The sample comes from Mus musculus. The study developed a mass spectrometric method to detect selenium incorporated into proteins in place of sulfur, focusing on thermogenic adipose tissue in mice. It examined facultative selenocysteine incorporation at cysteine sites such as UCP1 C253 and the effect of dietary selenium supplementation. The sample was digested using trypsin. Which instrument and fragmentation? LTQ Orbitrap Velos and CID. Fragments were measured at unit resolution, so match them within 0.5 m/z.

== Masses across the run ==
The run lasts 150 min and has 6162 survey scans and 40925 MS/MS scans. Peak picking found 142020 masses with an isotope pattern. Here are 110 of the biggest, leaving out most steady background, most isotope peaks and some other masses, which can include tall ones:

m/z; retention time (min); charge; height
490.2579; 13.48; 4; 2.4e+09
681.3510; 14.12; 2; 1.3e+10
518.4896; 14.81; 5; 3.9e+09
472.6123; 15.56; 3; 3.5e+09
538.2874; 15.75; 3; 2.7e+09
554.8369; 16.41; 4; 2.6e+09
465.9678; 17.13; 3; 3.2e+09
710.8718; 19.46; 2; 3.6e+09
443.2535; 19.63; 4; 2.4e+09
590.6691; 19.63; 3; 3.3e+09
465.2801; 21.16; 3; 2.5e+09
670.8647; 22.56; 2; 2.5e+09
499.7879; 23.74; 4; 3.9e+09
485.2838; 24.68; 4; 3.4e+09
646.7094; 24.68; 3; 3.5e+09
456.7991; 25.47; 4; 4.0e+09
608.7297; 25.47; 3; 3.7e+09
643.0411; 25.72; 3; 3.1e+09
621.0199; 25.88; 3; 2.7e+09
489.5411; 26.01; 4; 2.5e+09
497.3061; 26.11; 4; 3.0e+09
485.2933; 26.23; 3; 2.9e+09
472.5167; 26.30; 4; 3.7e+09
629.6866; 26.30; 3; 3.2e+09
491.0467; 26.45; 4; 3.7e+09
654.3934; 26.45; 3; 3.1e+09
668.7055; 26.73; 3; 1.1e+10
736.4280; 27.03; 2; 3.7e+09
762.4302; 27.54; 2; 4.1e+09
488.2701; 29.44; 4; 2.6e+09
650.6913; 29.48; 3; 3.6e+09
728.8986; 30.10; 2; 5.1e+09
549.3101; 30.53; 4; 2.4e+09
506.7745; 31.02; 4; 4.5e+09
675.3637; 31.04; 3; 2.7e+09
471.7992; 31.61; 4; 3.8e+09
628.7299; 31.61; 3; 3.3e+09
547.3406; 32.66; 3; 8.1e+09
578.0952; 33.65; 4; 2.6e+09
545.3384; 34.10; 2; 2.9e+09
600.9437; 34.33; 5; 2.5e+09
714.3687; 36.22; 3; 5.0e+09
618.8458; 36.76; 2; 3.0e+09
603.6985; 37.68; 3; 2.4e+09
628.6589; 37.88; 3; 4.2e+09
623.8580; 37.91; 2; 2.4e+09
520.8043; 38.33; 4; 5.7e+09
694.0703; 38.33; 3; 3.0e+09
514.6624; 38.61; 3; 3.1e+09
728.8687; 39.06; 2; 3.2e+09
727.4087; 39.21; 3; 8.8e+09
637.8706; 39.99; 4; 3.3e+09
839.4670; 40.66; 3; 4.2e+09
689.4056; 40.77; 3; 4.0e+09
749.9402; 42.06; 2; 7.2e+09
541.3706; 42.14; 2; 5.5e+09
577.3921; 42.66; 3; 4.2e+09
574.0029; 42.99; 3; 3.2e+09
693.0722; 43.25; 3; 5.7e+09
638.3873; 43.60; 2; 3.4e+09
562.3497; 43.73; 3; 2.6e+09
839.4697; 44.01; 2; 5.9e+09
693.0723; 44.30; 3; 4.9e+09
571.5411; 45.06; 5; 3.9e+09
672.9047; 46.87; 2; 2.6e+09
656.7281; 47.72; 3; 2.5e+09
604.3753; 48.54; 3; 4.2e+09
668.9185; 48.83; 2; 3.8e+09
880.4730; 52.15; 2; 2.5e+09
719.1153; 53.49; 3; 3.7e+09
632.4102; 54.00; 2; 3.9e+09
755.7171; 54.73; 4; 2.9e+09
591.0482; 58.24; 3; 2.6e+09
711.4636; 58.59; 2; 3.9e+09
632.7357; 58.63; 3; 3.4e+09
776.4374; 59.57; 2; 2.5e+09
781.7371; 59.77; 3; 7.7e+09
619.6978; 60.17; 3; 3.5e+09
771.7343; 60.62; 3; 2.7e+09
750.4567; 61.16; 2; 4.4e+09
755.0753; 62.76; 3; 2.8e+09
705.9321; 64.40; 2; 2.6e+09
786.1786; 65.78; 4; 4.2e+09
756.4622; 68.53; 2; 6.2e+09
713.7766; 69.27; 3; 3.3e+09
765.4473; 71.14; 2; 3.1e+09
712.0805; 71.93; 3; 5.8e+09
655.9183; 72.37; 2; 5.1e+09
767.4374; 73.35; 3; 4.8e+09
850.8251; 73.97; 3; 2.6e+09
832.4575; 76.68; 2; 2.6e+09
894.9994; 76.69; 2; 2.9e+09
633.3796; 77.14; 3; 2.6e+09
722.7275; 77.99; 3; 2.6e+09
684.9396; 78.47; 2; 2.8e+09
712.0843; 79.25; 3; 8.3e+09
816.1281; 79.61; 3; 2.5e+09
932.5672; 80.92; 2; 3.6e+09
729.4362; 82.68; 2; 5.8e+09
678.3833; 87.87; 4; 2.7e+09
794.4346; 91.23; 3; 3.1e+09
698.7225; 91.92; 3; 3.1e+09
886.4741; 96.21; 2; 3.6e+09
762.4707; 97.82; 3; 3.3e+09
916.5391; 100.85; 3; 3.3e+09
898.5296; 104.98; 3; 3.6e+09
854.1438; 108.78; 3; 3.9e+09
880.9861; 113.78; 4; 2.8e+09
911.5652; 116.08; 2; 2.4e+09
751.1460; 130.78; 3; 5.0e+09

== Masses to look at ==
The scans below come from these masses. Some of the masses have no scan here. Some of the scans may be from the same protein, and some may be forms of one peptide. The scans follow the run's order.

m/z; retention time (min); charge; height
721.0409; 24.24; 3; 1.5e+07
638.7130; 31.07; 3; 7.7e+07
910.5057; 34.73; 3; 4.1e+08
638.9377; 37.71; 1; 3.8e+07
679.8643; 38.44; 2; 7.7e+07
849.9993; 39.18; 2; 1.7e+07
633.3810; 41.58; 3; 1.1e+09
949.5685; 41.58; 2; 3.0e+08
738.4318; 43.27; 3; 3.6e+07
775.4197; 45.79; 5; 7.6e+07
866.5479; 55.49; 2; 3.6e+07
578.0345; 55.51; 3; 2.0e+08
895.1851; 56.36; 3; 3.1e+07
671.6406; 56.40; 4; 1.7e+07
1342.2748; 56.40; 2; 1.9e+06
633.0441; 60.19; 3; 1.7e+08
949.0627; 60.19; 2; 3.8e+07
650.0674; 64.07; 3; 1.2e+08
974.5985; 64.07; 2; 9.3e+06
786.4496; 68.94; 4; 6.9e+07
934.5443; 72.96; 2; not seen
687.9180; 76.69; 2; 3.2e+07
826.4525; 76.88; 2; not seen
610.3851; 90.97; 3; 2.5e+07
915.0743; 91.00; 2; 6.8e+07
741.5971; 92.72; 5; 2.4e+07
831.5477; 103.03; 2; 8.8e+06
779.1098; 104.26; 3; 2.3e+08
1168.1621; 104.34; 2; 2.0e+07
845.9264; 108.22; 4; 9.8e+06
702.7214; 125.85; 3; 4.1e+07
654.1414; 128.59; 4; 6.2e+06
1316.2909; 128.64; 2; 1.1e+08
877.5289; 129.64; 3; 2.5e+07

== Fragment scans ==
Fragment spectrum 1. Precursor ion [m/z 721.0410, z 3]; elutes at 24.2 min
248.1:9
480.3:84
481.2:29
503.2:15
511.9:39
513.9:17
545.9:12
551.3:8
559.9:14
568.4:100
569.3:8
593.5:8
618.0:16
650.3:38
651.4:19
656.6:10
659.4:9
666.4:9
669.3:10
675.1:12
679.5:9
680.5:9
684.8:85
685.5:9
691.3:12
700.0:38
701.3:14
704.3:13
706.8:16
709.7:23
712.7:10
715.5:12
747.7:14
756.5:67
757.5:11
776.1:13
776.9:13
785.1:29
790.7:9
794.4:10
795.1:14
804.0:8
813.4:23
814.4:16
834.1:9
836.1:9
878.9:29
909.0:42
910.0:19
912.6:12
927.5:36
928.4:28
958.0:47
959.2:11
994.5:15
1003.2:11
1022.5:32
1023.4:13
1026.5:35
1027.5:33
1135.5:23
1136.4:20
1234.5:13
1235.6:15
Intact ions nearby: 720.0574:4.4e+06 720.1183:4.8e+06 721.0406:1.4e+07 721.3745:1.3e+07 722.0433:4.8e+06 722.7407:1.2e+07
Match: (tmt)-GYTQDNNIVNYGIPAHR
Probability correct: 0.99
Alternatives: nothing close
Fragment assignments: y4 at 480.3 | y4 isotope at 481.2 | b7++ at 511.9 | y9++ at 513.9 | b3 at 551.3 | b8++ at 568.4 | y5 at 593.5 | b9++ at 618.0 | y6 at 650.3 | b10++ at 675.1 | y12++ at 684.8 | b11++ at 756.5 | b12++ at 785.1 | b5 at 794.4 | y7 at 813.4 | y8 at 927.5 | b7 at 1022.5 | b7 isotope at 1023.4 | y9 at 1026.5 | b8 at 1135.5 | b8 isotope at 1136.4 | b9 at 1234.5

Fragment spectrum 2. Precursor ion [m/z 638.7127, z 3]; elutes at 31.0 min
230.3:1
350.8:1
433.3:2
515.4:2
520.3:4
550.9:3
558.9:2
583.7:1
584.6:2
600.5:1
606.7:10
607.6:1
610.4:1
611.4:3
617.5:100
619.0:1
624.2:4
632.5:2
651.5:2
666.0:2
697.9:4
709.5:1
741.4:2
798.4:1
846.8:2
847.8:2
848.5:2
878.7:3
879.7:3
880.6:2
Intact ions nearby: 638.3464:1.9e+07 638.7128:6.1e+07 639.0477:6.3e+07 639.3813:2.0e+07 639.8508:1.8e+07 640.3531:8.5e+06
Match: (tmt)-LK(tmt)PTM(ox)AFMSGK(tmt)
Probability correct: 0.65
Alternatives: (tmt)-LK(tmt)PTMAFM(ox)SGK(tmt) (prob. 0.25)
Fragment assignments, taking the likeliest candidate: y2 at 433.3 | y3 at 520.3 | b7++ at 632.5 | y4 at 651.5 | b8++ at 697.9 | y5 at 798.4

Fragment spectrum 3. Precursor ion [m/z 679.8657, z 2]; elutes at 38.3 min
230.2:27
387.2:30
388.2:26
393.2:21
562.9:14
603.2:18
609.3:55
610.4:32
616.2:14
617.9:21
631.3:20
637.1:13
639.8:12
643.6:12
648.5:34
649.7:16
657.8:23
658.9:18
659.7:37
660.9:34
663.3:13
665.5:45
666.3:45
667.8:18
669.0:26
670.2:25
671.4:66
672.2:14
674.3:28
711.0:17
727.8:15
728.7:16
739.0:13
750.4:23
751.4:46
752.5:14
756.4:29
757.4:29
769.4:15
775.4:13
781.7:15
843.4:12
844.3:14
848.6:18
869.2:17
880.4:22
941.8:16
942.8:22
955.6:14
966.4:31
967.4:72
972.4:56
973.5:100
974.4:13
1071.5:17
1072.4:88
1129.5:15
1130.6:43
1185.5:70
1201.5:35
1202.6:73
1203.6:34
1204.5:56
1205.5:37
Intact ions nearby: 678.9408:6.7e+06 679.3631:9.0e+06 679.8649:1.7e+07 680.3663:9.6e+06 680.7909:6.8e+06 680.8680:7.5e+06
Match: (tmt)-YSEFSEVLR
Probability correct: 0.90
Alternatives: nothing close
Fragment assignments: y3 at 387.2 | b1 at 393.2 | y5 at 603.2 | b3 at 609.3 | y6 at 750.4 | b4 at 756.4 | b5 at 843.4 | y8 at 966.4 | b6 at 972.4 | b7 at 1071.5

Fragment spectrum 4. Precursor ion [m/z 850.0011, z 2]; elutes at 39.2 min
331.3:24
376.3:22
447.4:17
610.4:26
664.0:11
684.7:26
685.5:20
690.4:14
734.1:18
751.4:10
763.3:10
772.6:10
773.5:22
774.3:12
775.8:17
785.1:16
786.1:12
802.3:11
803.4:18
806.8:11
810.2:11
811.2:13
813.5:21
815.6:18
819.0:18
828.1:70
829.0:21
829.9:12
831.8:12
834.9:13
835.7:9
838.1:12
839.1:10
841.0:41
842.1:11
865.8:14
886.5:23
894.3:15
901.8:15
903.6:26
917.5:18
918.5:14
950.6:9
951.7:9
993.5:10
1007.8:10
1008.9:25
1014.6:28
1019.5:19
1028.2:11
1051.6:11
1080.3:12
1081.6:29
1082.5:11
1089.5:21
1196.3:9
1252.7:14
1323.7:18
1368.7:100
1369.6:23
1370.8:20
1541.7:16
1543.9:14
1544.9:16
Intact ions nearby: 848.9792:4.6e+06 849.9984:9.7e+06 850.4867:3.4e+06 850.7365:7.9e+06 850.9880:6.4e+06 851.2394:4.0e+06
Match: (tmt)-TPGSIQLYYAK(tmt)
Probability correct: 0.99
Alternatives: nothing close
Fragment assignments: b1 at 331.3 | y1 at 376.3 | y2 at 447.4 | y3 at 610.4 | y4 at 773.5 | y4 isotope at 774.3 | b6 at 813.5 | prec-H2O++ at 841.0 | y5 at 886.5 | y6 at 1014.6 | b8 at 1089.5 | b9 at 1252.7 | b10 at 1323.7 | y10 at 1368.7 | y10 isotope at 1369.6

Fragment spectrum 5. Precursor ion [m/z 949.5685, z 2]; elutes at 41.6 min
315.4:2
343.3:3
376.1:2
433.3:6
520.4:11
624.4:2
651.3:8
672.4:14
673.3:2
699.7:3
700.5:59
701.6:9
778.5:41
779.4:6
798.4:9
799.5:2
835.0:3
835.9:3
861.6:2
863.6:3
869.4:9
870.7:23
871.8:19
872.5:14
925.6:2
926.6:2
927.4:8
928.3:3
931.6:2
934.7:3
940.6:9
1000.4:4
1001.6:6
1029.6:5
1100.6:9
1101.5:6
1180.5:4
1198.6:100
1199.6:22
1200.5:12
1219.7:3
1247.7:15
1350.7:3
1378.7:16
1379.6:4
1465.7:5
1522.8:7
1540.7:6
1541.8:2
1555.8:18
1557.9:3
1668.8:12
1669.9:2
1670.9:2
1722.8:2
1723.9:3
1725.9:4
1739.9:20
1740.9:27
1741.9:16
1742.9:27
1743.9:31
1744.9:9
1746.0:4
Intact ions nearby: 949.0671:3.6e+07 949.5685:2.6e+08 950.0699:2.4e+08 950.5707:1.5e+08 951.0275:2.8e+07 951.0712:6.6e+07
Match: (tmt)-LK(tmt)PTMAFMSGK(tmt)
Probability correct: 0.99
Alternatives: nothing close
Fragment assignments: b1 at 343.3 | y1 at 376.1 | y2 at 433.3 | y3 at 520.4 | b7++ at 624.4 | y4 at 651.3 | a2 at 672.4 | b2 at 700.5 | b2 isotope at 701.6 | y10++ at 778.5 | y5 at 798.4 | y5 isotope at 799.5 | y6 at 869.4 | a4 at 870.7 | prec-H2O++ at 940.6 | y7 at 1000.4 | a5 at 1001.6 | b5 at 1029.6 | b6 at 1100.6 | y9-H2O at 1180.5 | y9 at 1198.6 | y9 isotope at 1199.6 | a7 at 1219.7 | b7 at 1247.7 | a8 at 1350.7 | b8 at 1378.7 | b8 isotope at 1379.6 | b9 at 1465.7 | b10 at 1522.8 | y10 at 1555.8

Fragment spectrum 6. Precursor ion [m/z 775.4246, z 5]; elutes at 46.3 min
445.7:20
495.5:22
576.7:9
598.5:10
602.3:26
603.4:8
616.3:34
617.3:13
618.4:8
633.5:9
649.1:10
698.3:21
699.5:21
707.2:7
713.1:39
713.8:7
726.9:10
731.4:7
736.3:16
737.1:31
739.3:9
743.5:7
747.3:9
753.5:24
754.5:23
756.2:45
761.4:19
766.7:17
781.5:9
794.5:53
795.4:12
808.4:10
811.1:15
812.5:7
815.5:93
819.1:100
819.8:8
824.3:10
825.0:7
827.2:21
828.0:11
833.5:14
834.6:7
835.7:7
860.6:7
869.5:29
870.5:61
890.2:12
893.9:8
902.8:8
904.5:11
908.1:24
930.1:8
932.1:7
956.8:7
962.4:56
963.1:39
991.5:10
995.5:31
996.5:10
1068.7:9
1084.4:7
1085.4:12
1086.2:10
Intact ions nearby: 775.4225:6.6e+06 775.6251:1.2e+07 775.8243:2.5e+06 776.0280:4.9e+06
Match: (tmt)-ALSDHHVYLEGTLLK(tmt)PNMVTPGHAC(nem)TQK(tmt)
Probability correct: 0.99
Alternatives: nothing close
Fragment assignments: b6++ at 445.7 | b7++ at 495.5 | y8++ or b4-H2O at 598.5 | b4 at 616.3 | b4 isotope at 617.3 | b9++ at 633.5 | y9++ at 649.1 | b15+++ at 713.1 | y15+++ at 737.1 | b5 at 753.5 | y4 at 833.5 | y4 isotope at 834.6 | y19+++ at 870.5 | b14++ at 890.2 | y5 at 904.5 | y20+++ at 908.1 | y21+++ at 962.4 | y22+++ at 995.5 | b15++ at 1068.7

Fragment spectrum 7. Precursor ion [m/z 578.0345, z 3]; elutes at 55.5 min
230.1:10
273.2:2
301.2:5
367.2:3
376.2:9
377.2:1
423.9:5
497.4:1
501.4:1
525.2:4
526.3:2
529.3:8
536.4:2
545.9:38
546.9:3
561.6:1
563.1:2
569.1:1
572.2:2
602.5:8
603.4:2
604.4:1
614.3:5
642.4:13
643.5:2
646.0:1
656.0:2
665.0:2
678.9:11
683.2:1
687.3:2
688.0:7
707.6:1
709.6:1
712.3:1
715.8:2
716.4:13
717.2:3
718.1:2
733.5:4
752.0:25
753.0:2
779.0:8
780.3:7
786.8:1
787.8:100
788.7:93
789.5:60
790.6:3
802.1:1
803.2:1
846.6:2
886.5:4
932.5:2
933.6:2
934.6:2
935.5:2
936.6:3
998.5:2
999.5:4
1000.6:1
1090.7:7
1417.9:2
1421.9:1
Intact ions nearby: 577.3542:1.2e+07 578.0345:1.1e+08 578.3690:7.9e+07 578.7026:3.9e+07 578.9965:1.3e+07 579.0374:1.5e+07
Match: (tmt)-AC(nem)IPFLK(tmt)K(tmt)
Probability correct: 0.99
Alternatives: nothing close
Fragment assignments: a1 at 273.2 | b1 at 301.2 | y2++ at 367.2 | y1 at 376.2 | y1 isotope at 377.2 | y3++ at 423.9 | b2 at 529.3 | y5++ at 545.9 | y6++ at 602.5 | a3 at 614.3 | b3 at 642.4 | b3 isotope at 643.5 | b7++ at 678.9 | y7++ at 716.4 | y2 at 733.5 | y3 at 846.6 | b5 at 886.5 | b6 at 999.5 | b6 isotope at 1000.6 | y5 at 1090.7

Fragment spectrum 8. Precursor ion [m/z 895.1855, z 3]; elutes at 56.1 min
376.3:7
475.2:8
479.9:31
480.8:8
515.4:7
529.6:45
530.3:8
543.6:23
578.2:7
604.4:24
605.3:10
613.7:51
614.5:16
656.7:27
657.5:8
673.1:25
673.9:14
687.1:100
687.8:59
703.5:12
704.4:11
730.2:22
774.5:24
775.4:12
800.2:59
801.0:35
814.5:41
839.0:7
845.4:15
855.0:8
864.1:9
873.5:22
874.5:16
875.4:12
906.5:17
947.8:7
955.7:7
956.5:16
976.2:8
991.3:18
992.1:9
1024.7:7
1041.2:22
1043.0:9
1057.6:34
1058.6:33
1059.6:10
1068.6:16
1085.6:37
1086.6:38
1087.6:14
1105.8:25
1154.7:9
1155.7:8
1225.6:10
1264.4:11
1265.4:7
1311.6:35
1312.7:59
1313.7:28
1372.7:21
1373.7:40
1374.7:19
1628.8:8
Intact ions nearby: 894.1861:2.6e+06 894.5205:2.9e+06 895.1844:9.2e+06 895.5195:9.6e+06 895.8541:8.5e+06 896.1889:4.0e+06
Match: (tmt)-NK(tmt)QEVPAFPEPDVAVEVK(tmt)
Probability correct: 0.99
Alternatives: nothing close
Fragment assignments: y1 at 376.3 | y2 at 475.2 | b4++ at 479.9 | b5++ at 529.6 | y3 at 604.4 | y3 isotope at 605.3 | b7++ at 613.7 | y10++ at 656.7 | b8++ at 687.1 | y4 at 703.5 | y11++ at 730.2 | y5 at 774.5 | y5 isotope at 775.4 | b10++ at 800.2 | y6 at 873.5 | y6 isotope at 874.5 | b13++ at 955.7 | b14++ at 991.3 | b5 at 1057.6 | y8-NH3 at 1068.6 | y8 at 1085.6 | b6 or b17++ at 1154.7 | b7 at 1225.6 | y10 at 1311.6 | b8 at 1372.7

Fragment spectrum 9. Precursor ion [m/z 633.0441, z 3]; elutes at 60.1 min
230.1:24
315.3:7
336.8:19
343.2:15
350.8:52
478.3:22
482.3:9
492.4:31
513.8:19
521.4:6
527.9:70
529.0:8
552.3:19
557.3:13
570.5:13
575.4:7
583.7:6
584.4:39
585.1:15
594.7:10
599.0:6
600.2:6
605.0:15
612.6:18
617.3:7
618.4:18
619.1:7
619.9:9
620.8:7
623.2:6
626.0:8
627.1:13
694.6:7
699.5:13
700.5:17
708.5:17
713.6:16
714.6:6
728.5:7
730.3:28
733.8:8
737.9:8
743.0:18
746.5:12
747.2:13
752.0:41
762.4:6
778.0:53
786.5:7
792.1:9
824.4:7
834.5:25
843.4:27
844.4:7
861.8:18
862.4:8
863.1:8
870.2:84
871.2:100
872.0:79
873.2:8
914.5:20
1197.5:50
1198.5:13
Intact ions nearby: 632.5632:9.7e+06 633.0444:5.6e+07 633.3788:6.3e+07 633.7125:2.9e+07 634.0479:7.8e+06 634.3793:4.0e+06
Match: (tmt)-LK(tmt)PWALTFSYGR
Probability correct: 0.99
Alternatives: nothing close
Fragment assignments: b1 at 343.2 | b2++ at 350.8 | y4 at 482.3 | b4++ at 492.4 | b5++ at 527.9 | b6-H2O++ at 575.4 | b6++ at 584.4 | b7-H2O++ at 626.0 | prec-H2O+++ at 627.1 | b8-H2O++ at 699.5 | b2 at 700.5 | b8++ at 708.5 | y6 at 730.3 | b9-H2O++ at 743.0 | b9++ at 752.0 | y11++ at 778.0 | y7 at 843.4 | y7 isotope at 844.4 | y8 at 914.5 | y10 at 1197.5 | y10 isotope at 1198.5

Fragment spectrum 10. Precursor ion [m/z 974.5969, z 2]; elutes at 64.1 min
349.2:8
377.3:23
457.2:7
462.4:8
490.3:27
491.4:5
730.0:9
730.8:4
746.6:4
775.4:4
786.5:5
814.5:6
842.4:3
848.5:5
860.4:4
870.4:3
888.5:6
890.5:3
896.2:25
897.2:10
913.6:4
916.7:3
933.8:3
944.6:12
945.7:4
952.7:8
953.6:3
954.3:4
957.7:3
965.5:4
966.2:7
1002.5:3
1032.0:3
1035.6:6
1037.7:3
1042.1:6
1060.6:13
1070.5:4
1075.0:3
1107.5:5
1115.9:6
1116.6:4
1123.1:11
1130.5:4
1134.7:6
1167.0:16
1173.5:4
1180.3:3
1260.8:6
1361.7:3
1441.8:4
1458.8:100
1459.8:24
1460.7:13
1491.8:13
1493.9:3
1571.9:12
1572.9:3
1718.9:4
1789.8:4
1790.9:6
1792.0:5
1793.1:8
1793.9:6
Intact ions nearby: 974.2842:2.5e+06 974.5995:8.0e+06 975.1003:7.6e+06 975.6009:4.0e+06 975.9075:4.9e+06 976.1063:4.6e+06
Match: (tmt)-FIPTSIFVK(tmt)PQGR
Probability correct: 0.99
Alternatives: nothing close
Fragment assignments: a1 at 349.2 | b1 at 377.3 | y4 at 457.2 | a2 at 462.4 | b2 at 490.3 | b2 isotope at 491.4 | y11++ at 730.0 | b5 at 775.4 | y5 at 814.5 | b6 at 888.5 | y6 at 913.6 | b7 at 1035.6 | y7 at 1060.6 | b8-H2O at 1116.6 | b8 at 1134.7 | y9 at 1260.8 | y10 at 1361.7 | y11-NH3 at 1441.8 | y11 at 1458.8 | y11 isotope at 1459.8 | b9 at 1491.8 | y12 at 1571.9 | y12 isotope at 1572.9

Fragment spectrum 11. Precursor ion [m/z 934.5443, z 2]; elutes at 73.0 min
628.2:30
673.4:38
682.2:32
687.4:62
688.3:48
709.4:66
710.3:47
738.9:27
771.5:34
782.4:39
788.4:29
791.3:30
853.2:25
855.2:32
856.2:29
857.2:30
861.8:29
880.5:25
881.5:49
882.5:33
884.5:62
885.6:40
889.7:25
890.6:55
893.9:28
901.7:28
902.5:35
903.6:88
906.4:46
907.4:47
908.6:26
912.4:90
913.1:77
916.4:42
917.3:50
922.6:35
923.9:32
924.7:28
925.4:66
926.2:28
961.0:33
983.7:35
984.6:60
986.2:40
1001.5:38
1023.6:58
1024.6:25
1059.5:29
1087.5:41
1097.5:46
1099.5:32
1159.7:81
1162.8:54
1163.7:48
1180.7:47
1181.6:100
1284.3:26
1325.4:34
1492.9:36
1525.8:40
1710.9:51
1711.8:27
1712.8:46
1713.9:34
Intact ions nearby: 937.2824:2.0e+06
Match: (tmt)-VC(nem)VLDVNPQAVK(tmt)
Probability correct: 0.90
Alternatives: nothing close
Fragment assignments: a3 at 628.2 | y5 at 771.5 | b5 at 884.5 | y6 at 885.6 | prec-H2O++ at 925.4 | b6 at 983.7 | y7 at 984.6 | b7 at 1097.5 | y8 at 1099.5 | b11 at 1492.9

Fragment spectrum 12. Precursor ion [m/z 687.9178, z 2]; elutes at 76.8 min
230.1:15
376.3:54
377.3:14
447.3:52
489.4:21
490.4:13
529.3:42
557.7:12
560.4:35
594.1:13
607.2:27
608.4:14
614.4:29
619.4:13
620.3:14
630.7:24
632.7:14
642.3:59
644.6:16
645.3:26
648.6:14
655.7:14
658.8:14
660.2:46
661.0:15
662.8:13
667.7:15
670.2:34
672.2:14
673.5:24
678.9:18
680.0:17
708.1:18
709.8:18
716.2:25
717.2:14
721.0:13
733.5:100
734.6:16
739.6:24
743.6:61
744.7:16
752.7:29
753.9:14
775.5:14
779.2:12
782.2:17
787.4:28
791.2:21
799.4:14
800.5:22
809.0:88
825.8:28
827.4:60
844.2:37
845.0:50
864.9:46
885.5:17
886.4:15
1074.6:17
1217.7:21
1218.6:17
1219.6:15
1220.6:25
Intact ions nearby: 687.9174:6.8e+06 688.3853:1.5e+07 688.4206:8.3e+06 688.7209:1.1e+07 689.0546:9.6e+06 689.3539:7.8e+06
Relative to scan 7, the neutral mass is about 357.26 Da lighter. Recurring here: that scan's b2, b3 and y1. Shifted by that mass: scan 7's y3 to 489.4 (y2 here), y5 to 733.5 (y4 here).
Match: (tmt)-AC(nem)IPFLK(tmt)
Probability correct: 0.95
Alternatives: nothing close
Fragment assignments: y1 at 376.3 | y1 isotope at 377.3 | y2 at 489.4 | b2 at 529.3 | a3 at 614.4 | y3-NH3 at 619.4 | b3 at 642.3 | prec-H2O++ at 678.9 | y4 at 733.5 | y4 isotope at 734.6 | y6 at 1074.6

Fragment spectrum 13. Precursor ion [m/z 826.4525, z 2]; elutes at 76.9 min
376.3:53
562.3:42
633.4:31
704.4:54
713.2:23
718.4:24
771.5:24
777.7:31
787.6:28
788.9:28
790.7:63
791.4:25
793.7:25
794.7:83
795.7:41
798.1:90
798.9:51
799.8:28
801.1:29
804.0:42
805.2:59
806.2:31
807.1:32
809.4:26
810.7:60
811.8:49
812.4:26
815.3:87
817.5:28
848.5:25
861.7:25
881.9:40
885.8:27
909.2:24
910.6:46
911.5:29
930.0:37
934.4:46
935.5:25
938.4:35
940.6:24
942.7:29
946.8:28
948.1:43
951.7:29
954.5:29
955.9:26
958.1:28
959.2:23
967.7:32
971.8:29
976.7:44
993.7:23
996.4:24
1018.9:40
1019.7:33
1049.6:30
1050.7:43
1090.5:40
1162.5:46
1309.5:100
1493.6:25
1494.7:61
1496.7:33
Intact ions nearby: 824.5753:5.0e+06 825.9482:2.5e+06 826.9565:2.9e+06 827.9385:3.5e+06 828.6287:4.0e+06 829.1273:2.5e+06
Match: none found

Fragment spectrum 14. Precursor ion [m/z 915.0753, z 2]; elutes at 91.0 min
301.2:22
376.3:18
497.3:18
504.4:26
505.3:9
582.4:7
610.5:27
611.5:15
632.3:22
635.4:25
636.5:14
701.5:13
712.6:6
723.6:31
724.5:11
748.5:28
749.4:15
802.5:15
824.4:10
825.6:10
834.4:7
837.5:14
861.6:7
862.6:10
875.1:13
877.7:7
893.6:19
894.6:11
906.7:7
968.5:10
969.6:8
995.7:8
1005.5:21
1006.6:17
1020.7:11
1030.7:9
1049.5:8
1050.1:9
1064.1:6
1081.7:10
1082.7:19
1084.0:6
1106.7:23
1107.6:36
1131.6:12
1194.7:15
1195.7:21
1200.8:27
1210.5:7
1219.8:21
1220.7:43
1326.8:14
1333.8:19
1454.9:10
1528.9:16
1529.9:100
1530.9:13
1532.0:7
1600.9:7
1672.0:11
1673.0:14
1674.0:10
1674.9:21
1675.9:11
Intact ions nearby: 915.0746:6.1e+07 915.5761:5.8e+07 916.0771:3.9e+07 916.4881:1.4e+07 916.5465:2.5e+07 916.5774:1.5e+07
Match: (tmt)-APVILTSGILMGAK(tmt)
Probability correct: 0.99
Alternatives: nothing close
Fragment assignments: b1 at 301.2 | y1 at 376.3 | b3 at 497.3 | y3 at 504.4 | y3 isotope at 505.3 | a4 at 582.4 | b4 at 610.5 | y4 at 635.4 | b5 at 723.6 | b5 isotope at 724.5 | y5 at 748.5 | y5 isotope at 749.4 | y6 at 861.6 | b7-H2O at 893.6 | b7-H2O isotope at 894.6 | b8 at 968.5 | b8 isotope at 969.6 | y8 at 1005.5 | y8 isotope at 1006.6 | b9 at 1081.7 | y9 at 1106.7 | b10 at 1194.7 | y10 at 1219.8 | y13 at 1528.9

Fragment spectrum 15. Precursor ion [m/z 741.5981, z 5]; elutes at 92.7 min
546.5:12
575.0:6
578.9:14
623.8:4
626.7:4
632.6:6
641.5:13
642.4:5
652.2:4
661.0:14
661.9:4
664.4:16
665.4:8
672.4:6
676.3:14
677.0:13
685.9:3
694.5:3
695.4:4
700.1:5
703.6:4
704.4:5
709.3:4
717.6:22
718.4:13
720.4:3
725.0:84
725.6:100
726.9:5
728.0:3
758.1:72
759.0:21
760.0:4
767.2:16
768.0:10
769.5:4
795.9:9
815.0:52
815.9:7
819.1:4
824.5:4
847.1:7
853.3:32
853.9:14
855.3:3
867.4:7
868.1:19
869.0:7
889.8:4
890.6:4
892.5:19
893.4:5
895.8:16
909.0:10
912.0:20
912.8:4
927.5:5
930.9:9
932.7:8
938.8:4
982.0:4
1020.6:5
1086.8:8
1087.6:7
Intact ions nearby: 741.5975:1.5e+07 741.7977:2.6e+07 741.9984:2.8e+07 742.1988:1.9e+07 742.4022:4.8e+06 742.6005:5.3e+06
Match: not identified

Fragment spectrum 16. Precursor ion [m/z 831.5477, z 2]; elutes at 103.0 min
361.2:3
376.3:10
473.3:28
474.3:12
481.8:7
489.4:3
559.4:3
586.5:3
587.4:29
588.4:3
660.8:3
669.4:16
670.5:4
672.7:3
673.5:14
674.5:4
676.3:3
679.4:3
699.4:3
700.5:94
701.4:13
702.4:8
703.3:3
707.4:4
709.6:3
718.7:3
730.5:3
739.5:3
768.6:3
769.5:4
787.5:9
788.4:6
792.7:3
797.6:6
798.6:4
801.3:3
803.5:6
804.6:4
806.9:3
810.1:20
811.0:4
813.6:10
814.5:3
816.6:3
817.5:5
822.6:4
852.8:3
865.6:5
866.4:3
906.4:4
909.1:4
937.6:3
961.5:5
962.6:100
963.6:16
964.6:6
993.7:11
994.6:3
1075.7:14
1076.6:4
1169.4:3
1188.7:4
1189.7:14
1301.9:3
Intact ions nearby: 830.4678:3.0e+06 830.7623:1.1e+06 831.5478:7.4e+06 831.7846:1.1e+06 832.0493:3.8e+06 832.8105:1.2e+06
Match: (tmt)-MLILPPVPVPK(tmt)
Probability correct: 0.99
Alternatives: nothing close
Fragment assignments: b1 at 361.2 | y1 at 376.3 | y2 at 473.3 | b2 at 474.3 | y7++ at 481.8 | a3 at 559.4 | b3 at 587.4 | b3 isotope at 588.4 | y4 at 669.4 | y4 isotope at 670.5 | b4 at 700.5 | b4 isotope at 701.4 | y5 at 768.6 | a5 at 769.5 | b5 at 797.6 | b5 isotope at 798.6 | prec-H2O++ at 822.6 | y6 at 865.6 | y7 at 962.6 | y7 isotope at 963.6 | b7 at 993.7 | b7 isotope at 994.6 | y8 at 1075.7 | y8 isotope at 1076.6 | y9 at 1188.7 | b9 at 1189.7 | y10 at 1301.9

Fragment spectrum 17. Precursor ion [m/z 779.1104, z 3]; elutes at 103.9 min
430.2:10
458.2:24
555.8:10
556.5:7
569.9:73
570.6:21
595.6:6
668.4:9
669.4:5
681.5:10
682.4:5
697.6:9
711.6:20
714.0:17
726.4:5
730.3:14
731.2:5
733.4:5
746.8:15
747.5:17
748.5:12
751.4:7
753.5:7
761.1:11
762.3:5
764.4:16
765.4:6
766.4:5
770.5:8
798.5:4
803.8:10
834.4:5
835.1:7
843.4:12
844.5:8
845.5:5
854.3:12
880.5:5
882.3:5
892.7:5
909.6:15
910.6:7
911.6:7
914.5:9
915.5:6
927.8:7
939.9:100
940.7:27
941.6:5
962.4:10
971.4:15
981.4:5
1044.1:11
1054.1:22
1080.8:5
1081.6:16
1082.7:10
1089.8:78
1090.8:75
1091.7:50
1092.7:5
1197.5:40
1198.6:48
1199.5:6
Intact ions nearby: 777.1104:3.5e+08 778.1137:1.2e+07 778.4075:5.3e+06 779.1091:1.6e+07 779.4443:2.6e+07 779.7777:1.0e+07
Compared with scan 9, this peptide measures about 438.20 Da heavier. Shared peaks include that scan's y6, y7, y8 and y10. Moved by the same mass, divided by the ion's charge: that scan's b2++ to 569.9 (b5++ here), b4++ to 711.6 (b7++ here), b5++ to 746.8 (b8++ here), b6++ to 803.8 (b9++ here), b9++ to 971.4 (b12++ here).
Match: (tmt)-C(nem)PLLK(tmt)PWALTFSYGR
Probability correct: 0.99
Alternatives: nothing close
Fragment assignments: a1 at 430.2 | b1 at 458.2 | b5++ at 569.9 | b3 at 668.4 | b3 isotope at 669.4 | b7++ at 711.6 | y6 at 730.3 | y6 isotope at 731.2 | b8++ at 746.8 | b9++ at 803.8 | y12++ at 834.4 | y7 at 843.4 | y7 isotope at 844.5 | b10++ at 854.3 | y8 at 914.5 | y8 isotope at 915.5 | y14++ at 939.9 | b12++ at 971.4 | b14++ at 1081.6 | y10 at 1197.5

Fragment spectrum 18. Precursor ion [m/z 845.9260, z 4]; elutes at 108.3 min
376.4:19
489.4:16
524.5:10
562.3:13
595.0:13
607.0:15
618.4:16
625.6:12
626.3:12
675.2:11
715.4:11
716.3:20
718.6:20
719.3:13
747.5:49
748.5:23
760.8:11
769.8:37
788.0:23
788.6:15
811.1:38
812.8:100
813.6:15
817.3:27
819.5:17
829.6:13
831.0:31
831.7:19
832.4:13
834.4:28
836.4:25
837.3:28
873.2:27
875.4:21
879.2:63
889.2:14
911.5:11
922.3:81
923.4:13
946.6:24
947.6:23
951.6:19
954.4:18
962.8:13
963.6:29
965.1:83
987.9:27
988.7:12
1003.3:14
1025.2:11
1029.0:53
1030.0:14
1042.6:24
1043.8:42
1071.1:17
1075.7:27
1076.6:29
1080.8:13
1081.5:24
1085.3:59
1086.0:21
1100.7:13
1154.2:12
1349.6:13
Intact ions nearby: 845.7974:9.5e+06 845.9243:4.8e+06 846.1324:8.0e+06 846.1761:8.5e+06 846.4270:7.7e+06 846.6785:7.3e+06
Match: (tmt)-ELEDK(tmt)YAEC(nem)MEMLHEAQEELK(tmt)
Probability correct: 0.98
Alternatives: nothing close
Fragment assignments: y1 at 376.4 | y2 at 489.4 | y8++ at 607.0 | y3 at 618.4 | b4 at 716.3 | y4 at 747.5 | y4 isotope at 748.5 | b14+++ at 769.8 | b15+++ at 812.8 | b16+++ at 836.4 | y5 at 875.4 | b17+++ at 879.2 | y6 at 946.6 | b19+++ at 965.1 | y7 at 1075.7 | b13++ at 1085.3

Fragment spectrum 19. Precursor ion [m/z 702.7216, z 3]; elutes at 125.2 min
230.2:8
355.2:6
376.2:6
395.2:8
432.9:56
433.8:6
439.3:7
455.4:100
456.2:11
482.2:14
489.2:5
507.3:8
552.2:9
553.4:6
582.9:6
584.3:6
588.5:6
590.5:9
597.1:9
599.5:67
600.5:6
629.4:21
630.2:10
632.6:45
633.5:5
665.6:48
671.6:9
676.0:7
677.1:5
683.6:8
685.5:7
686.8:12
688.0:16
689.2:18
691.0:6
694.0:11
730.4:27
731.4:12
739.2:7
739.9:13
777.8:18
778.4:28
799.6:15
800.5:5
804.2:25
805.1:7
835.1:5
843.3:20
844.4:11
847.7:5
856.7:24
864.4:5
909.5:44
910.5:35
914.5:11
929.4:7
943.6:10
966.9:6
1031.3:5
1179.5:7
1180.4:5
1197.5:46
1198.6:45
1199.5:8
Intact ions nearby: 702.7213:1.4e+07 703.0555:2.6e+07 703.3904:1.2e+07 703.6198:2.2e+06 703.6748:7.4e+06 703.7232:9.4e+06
Compared with scan 17, this peptide measures about 229.17 Da lighter. The peaks in common include scan 17's y7, y8 and y10. Shifted by that mass, divided by the ion's charge: scan 17's b3 to 439.3, b5++ to 455.4, b7++ to 597.1, b8++ to 632.6, b9++ to 689.2.
Match: C(nem)PLLK(tmt)PWALTFSYGR
Probability correct: 0.99
Alternatives: nothing close
Fragment assignments: y3 at 395.2 | b3 at 439.3 | b5++ at 455.4 | y4 at 482.2 | b4 at 552.2 | y10-H2O++ at 590.5 | b7++ at 597.1 | y10++ at 599.5 | y5 at 629.4 | y5 isotope at 630.2 | b8++ at 632.6 | b9++ at 689.2 | y6 or b10-H2O++ at 730.4 | b10++ at 739.9 | y11++ at 778.4 | b11-H2O++ at 804.2 | y7 at 843.3 | y7 isotope at 844.4 | b12++ at 856.7 | b5 at 909.5 | y8 at 914.5 | y10 at 1197.5

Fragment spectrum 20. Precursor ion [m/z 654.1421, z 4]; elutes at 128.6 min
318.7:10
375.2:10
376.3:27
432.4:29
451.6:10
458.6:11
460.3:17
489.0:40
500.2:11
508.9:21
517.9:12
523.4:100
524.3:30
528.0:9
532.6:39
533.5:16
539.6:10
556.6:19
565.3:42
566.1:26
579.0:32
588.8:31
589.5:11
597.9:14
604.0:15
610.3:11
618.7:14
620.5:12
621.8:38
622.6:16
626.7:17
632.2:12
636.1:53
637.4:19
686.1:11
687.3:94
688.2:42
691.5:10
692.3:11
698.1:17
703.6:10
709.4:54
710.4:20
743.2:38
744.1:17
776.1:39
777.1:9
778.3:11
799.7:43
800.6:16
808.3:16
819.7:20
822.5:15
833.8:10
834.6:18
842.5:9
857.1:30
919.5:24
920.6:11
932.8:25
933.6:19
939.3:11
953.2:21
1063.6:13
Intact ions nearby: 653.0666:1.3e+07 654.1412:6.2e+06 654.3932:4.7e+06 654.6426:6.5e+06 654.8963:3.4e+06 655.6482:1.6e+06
Match: (tmt)-VGHILNLSPPLNLN(-nh3)PLWFK(tmt)
Probability correct: 0.90
Alternatives: nothing close
Fragment assignments: b4++ at 318.7 | b5++ at 375.2 | y1 at 376.3 | b6++ at 432.4 | b7++ at 489.0 | y6++ at 508.9 | y2 at 523.4 | y2 isotope at 524.3 | b8++ at 532.6 | y7++ at 565.3 | b11++ at 686.1 | y3 at 709.4 | y3 isotope at 710.4 | b12++ at 743.2 | y11++ at 776.1 | b13++ at 799.7 | y12++ at 819.7 | y4 at 822.5 | y5 at 919.5 | y5 isotope at 920.6 | b16++ at 953.2 | b8 at 1063.6

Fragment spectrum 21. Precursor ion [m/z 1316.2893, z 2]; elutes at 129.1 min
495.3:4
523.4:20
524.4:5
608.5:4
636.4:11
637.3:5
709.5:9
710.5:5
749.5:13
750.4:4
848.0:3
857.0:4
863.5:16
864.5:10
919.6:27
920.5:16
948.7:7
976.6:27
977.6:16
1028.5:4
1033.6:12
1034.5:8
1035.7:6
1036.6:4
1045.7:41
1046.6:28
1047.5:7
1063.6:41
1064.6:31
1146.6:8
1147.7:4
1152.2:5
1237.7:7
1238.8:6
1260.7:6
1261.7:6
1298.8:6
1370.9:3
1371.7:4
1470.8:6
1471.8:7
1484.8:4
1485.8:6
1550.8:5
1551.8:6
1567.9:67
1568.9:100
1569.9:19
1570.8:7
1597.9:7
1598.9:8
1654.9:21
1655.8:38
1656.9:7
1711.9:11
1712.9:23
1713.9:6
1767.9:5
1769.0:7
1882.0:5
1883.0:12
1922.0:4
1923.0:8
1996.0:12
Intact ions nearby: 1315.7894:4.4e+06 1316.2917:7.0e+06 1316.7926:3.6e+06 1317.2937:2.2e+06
Match: (tmt)-VGHILNLSPPLNLNPLWFK(tmt) with an M+1 precursor
Probability correct: 0.60
Alternatives: (tmt)-VGHILNLSPPLN(deam)LNPLWFK(tmt) (prob. 0.15); (tmt)-VGHILN(deam)LSPPLNLNPLWFK(tmt) (prob. 0.10); (tmt)-VGHILNLSPPLNLN(deam)PLWFK(tmt) (prob. 0.10)
Fragment assignments, taking the likeliest candidate: a3 at 495.3 | y2 or b3 at 523.4 | a4 at 608.5 | b4 at 636.4 | b4 isotope at 637.3 | y3 at 709.5 | y3 isotope at 710.5 | b5 at 749.5 | b5 isotope at 750.4 | b6 at 863.5 | b6 isotope at 864.5 | y5 at 919.6 | y5 isotope at 920.5 | a7 at 948.7 | b7 at 976.6 | b7 isotope at 977.6 | y6 at 1033.6 | y6 isotope at 1034.5 | b8-H2O at 1045.7 | b8 at 1063.6 | b8 isotope at 1064.6 | y7 at 1146.6 | y7 isotope at 1147.7 | y8 at 1260.7 | y8 isotope at 1261.7 | b11 at 1370.9 | y10 at 1470.8 | y10 isotope at 1471.8 | b12 at 1484.8 | y11-NH3 at 1550.8 | y11 at 1567.9 | b13 at 1597.9 | b13 isotope at 1598.9 | y12 at 1654.9 | b14 at 1711.9 | y13 at 1767.9 | y14 at 1882.0

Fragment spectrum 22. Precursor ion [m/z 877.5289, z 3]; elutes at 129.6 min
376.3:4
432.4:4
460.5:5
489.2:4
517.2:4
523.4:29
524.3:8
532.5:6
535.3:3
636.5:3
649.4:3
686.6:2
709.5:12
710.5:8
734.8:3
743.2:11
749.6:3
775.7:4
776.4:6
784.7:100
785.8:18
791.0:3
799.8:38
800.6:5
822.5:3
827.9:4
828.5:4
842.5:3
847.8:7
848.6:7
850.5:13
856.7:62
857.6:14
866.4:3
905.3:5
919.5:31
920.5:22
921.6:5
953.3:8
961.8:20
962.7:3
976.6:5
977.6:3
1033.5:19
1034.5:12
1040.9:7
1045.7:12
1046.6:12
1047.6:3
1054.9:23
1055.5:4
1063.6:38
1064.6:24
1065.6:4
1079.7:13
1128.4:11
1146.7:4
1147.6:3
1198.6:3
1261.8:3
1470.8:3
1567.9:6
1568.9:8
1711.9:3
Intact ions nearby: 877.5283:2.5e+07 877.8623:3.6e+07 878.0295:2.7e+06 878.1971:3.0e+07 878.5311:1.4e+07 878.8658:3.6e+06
Relative to scan 20, the neutral mass is about 17.03 Da heavier. The peaks in common include scan 20's b8, b8++, b12++, b13++, y1, y3, y4 and y5. Moved by the same mass, divided by the ion's charge: scan 20's b16++ to 961.8, y11++ to 784.7.
Match: (tmt)-VGHILNLSPPLNLNPLWFK(tmt)
Probability correct: 0.99
Alternatives: nothing close
Fragment assignments: y1 at 376.3 | b6++ at 432.4 | y5++ at 460.5 | y2 or b3 at 523.4 | b8++ at 532.5 | b4 at 636.5 | y3 at 709.5 | b12++ at 743.2 | b5 at 749.6 | y11++ at 784.7 | b13++ at 799.8 | y4 at 822.5 | b14++ at 856.7 | b15++ at 905.3 | y5 at 919.5 | y5 isotope at 920.5 | b16++ at 961.8 | b7 at 976.6 | b7 isotope at 977.6 | y6 at 1033.5 | y6 isotope at 1034.5 | y16++ or b17++ at 1054.9 | b8 at 1063.6 | b8 isotope at 1064.6 | b18++ at 1128.4 | y7 at 1146.7 | y10 at 1470.8 | y11 at 1567.9 | b14 at 1711.9

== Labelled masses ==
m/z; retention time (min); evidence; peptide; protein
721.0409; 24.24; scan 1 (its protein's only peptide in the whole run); (tmt)-GYTQDNNIVNYGIPAHR; Ltbp3 (rests on one peptide)
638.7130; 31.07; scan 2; (tmt)-LK(tmt)PTM(ox)AFMSGK(tmt) (site uncertain); Hsdl2
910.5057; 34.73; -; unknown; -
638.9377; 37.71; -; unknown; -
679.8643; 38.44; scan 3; (tmt)-YSEFSEVLR; Ghr
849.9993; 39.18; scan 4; (tmt)-TPGSIQLYYAK(tmt); Ghr
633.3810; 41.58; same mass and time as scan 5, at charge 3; (tmt)-LK(tmt)PTMAFMSGK(tmt); Hsdl2
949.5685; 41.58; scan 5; (tmt)-LK(tmt)PTMAFMSGK(tmt); Hsdl2
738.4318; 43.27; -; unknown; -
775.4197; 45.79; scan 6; (tmt)-ALSDHHVYLEGTLLK(tmt)PNMVTPGHAC(nem)TQK(tmt); Aldoa
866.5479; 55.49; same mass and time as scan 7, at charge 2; (tmt)-AC(nem)IPFLK(tmt)K(tmt); Hsdl2
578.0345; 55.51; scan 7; (tmt)-AC(nem)IPFLK(tmt)K(tmt); Hsdl2
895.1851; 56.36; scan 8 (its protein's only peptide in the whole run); (tmt)-NK(tmt)QEVPAFPEPDVAVEVK(tmt); Trip4 (rests on one peptide)
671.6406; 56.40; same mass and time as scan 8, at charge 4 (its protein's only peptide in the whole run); (tmt)-NK(tmt)QEVPAFPEPDVAVEVK(tmt); Trip4 (rests on one peptide)
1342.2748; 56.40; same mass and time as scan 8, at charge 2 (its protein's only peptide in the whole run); (tmt)-NK(tmt)QEVPAFPEPDVAVEVK(tmt); Trip4 (rests on one peptide)
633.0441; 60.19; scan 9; (tmt)-LK(tmt)PWALTFSYGR; Aldoa
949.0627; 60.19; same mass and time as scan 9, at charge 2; (tmt)-LK(tmt)PWALTFSYGR; Aldoa
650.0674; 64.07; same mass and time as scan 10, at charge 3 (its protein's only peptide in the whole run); (tmt)-FIPTSIFVK(tmt)PQGR; Trappc11 (rests on one peptide)
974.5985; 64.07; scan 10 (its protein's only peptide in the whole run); (tmt)-FIPTSIFVK(tmt)PQGR; Trappc11 (rests on one peptide)
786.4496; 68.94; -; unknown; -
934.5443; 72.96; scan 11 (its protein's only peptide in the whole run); (tmt)-VC(nem)VLDVNPQAVK(tmt); Mpp2 (rests on one peptide)
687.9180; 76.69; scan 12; (tmt)-AC(nem)IPFLK(tmt); Hsdl2
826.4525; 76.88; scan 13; unknown; -
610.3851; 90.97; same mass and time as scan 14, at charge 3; (tmt)-APVILTSGILMGAK(tmt); Trak1
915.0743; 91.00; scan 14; (tmt)-APVILTSGILMGAK(tmt); Trak1
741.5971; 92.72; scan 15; unknown; -
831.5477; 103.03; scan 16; (tmt)-MLILPPVPVPK(tmt); Ghr
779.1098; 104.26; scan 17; (tmt)-C(nem)PLLK(tmt)PWALTFSYGR; Aldoa
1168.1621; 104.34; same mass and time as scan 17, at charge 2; (tmt)-C(nem)PLLK(tmt)PWALTFSYGR; Aldoa
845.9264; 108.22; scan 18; (tmt)-ELEDK(tmt)YAEC(nem)MEMLHEAQEELK(tmt); Trak1
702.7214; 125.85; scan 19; C(nem)PLLK(tmt)PWALTFSYGR; Aldoa
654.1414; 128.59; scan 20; (tmt)-VGHILNLSPPLNLN(-nh3)PLWFK(tmt); Hsdl2
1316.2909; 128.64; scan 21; (tmt)-VGHILNLSPPLNLNPLWFK(tmt) with an M+1 precursor (uncertain); Hsdl2
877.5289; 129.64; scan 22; (tmt)-VGHILNLSPPLNLNPLWFK(tmt); Hsdl2

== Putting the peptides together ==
- Scans 2, 5, 7, 12, 20, 21 and 22: 4 peptides of Hydroxysteroid dehydrogenase-like protein 2 (Hsdl2, Q2TPA8). These scans cover residues 135-142, 145-163 and 456-466 of its 490 residues.
- Scans 3, 4 and 16: 3 peptides of Growth hormone receptor (Ghr, P16882). These scans cover residues 78-88, 248-256 and 304-314 of its 650 residues.
- Scans 6, 9, 17 and 19: 3 peptides of Fructose-bisphosphate aldolase A (Aldoa, P05064). These scans cover residues 216-243 and 290-304 of its 364 residues.
- Scans 14 and 18: 2 peptides of Trafficking kinesin-binding protein 1 (Trak1, Q6PD31). These scans cover residues 327-347 and 918-931 of its 939 residues.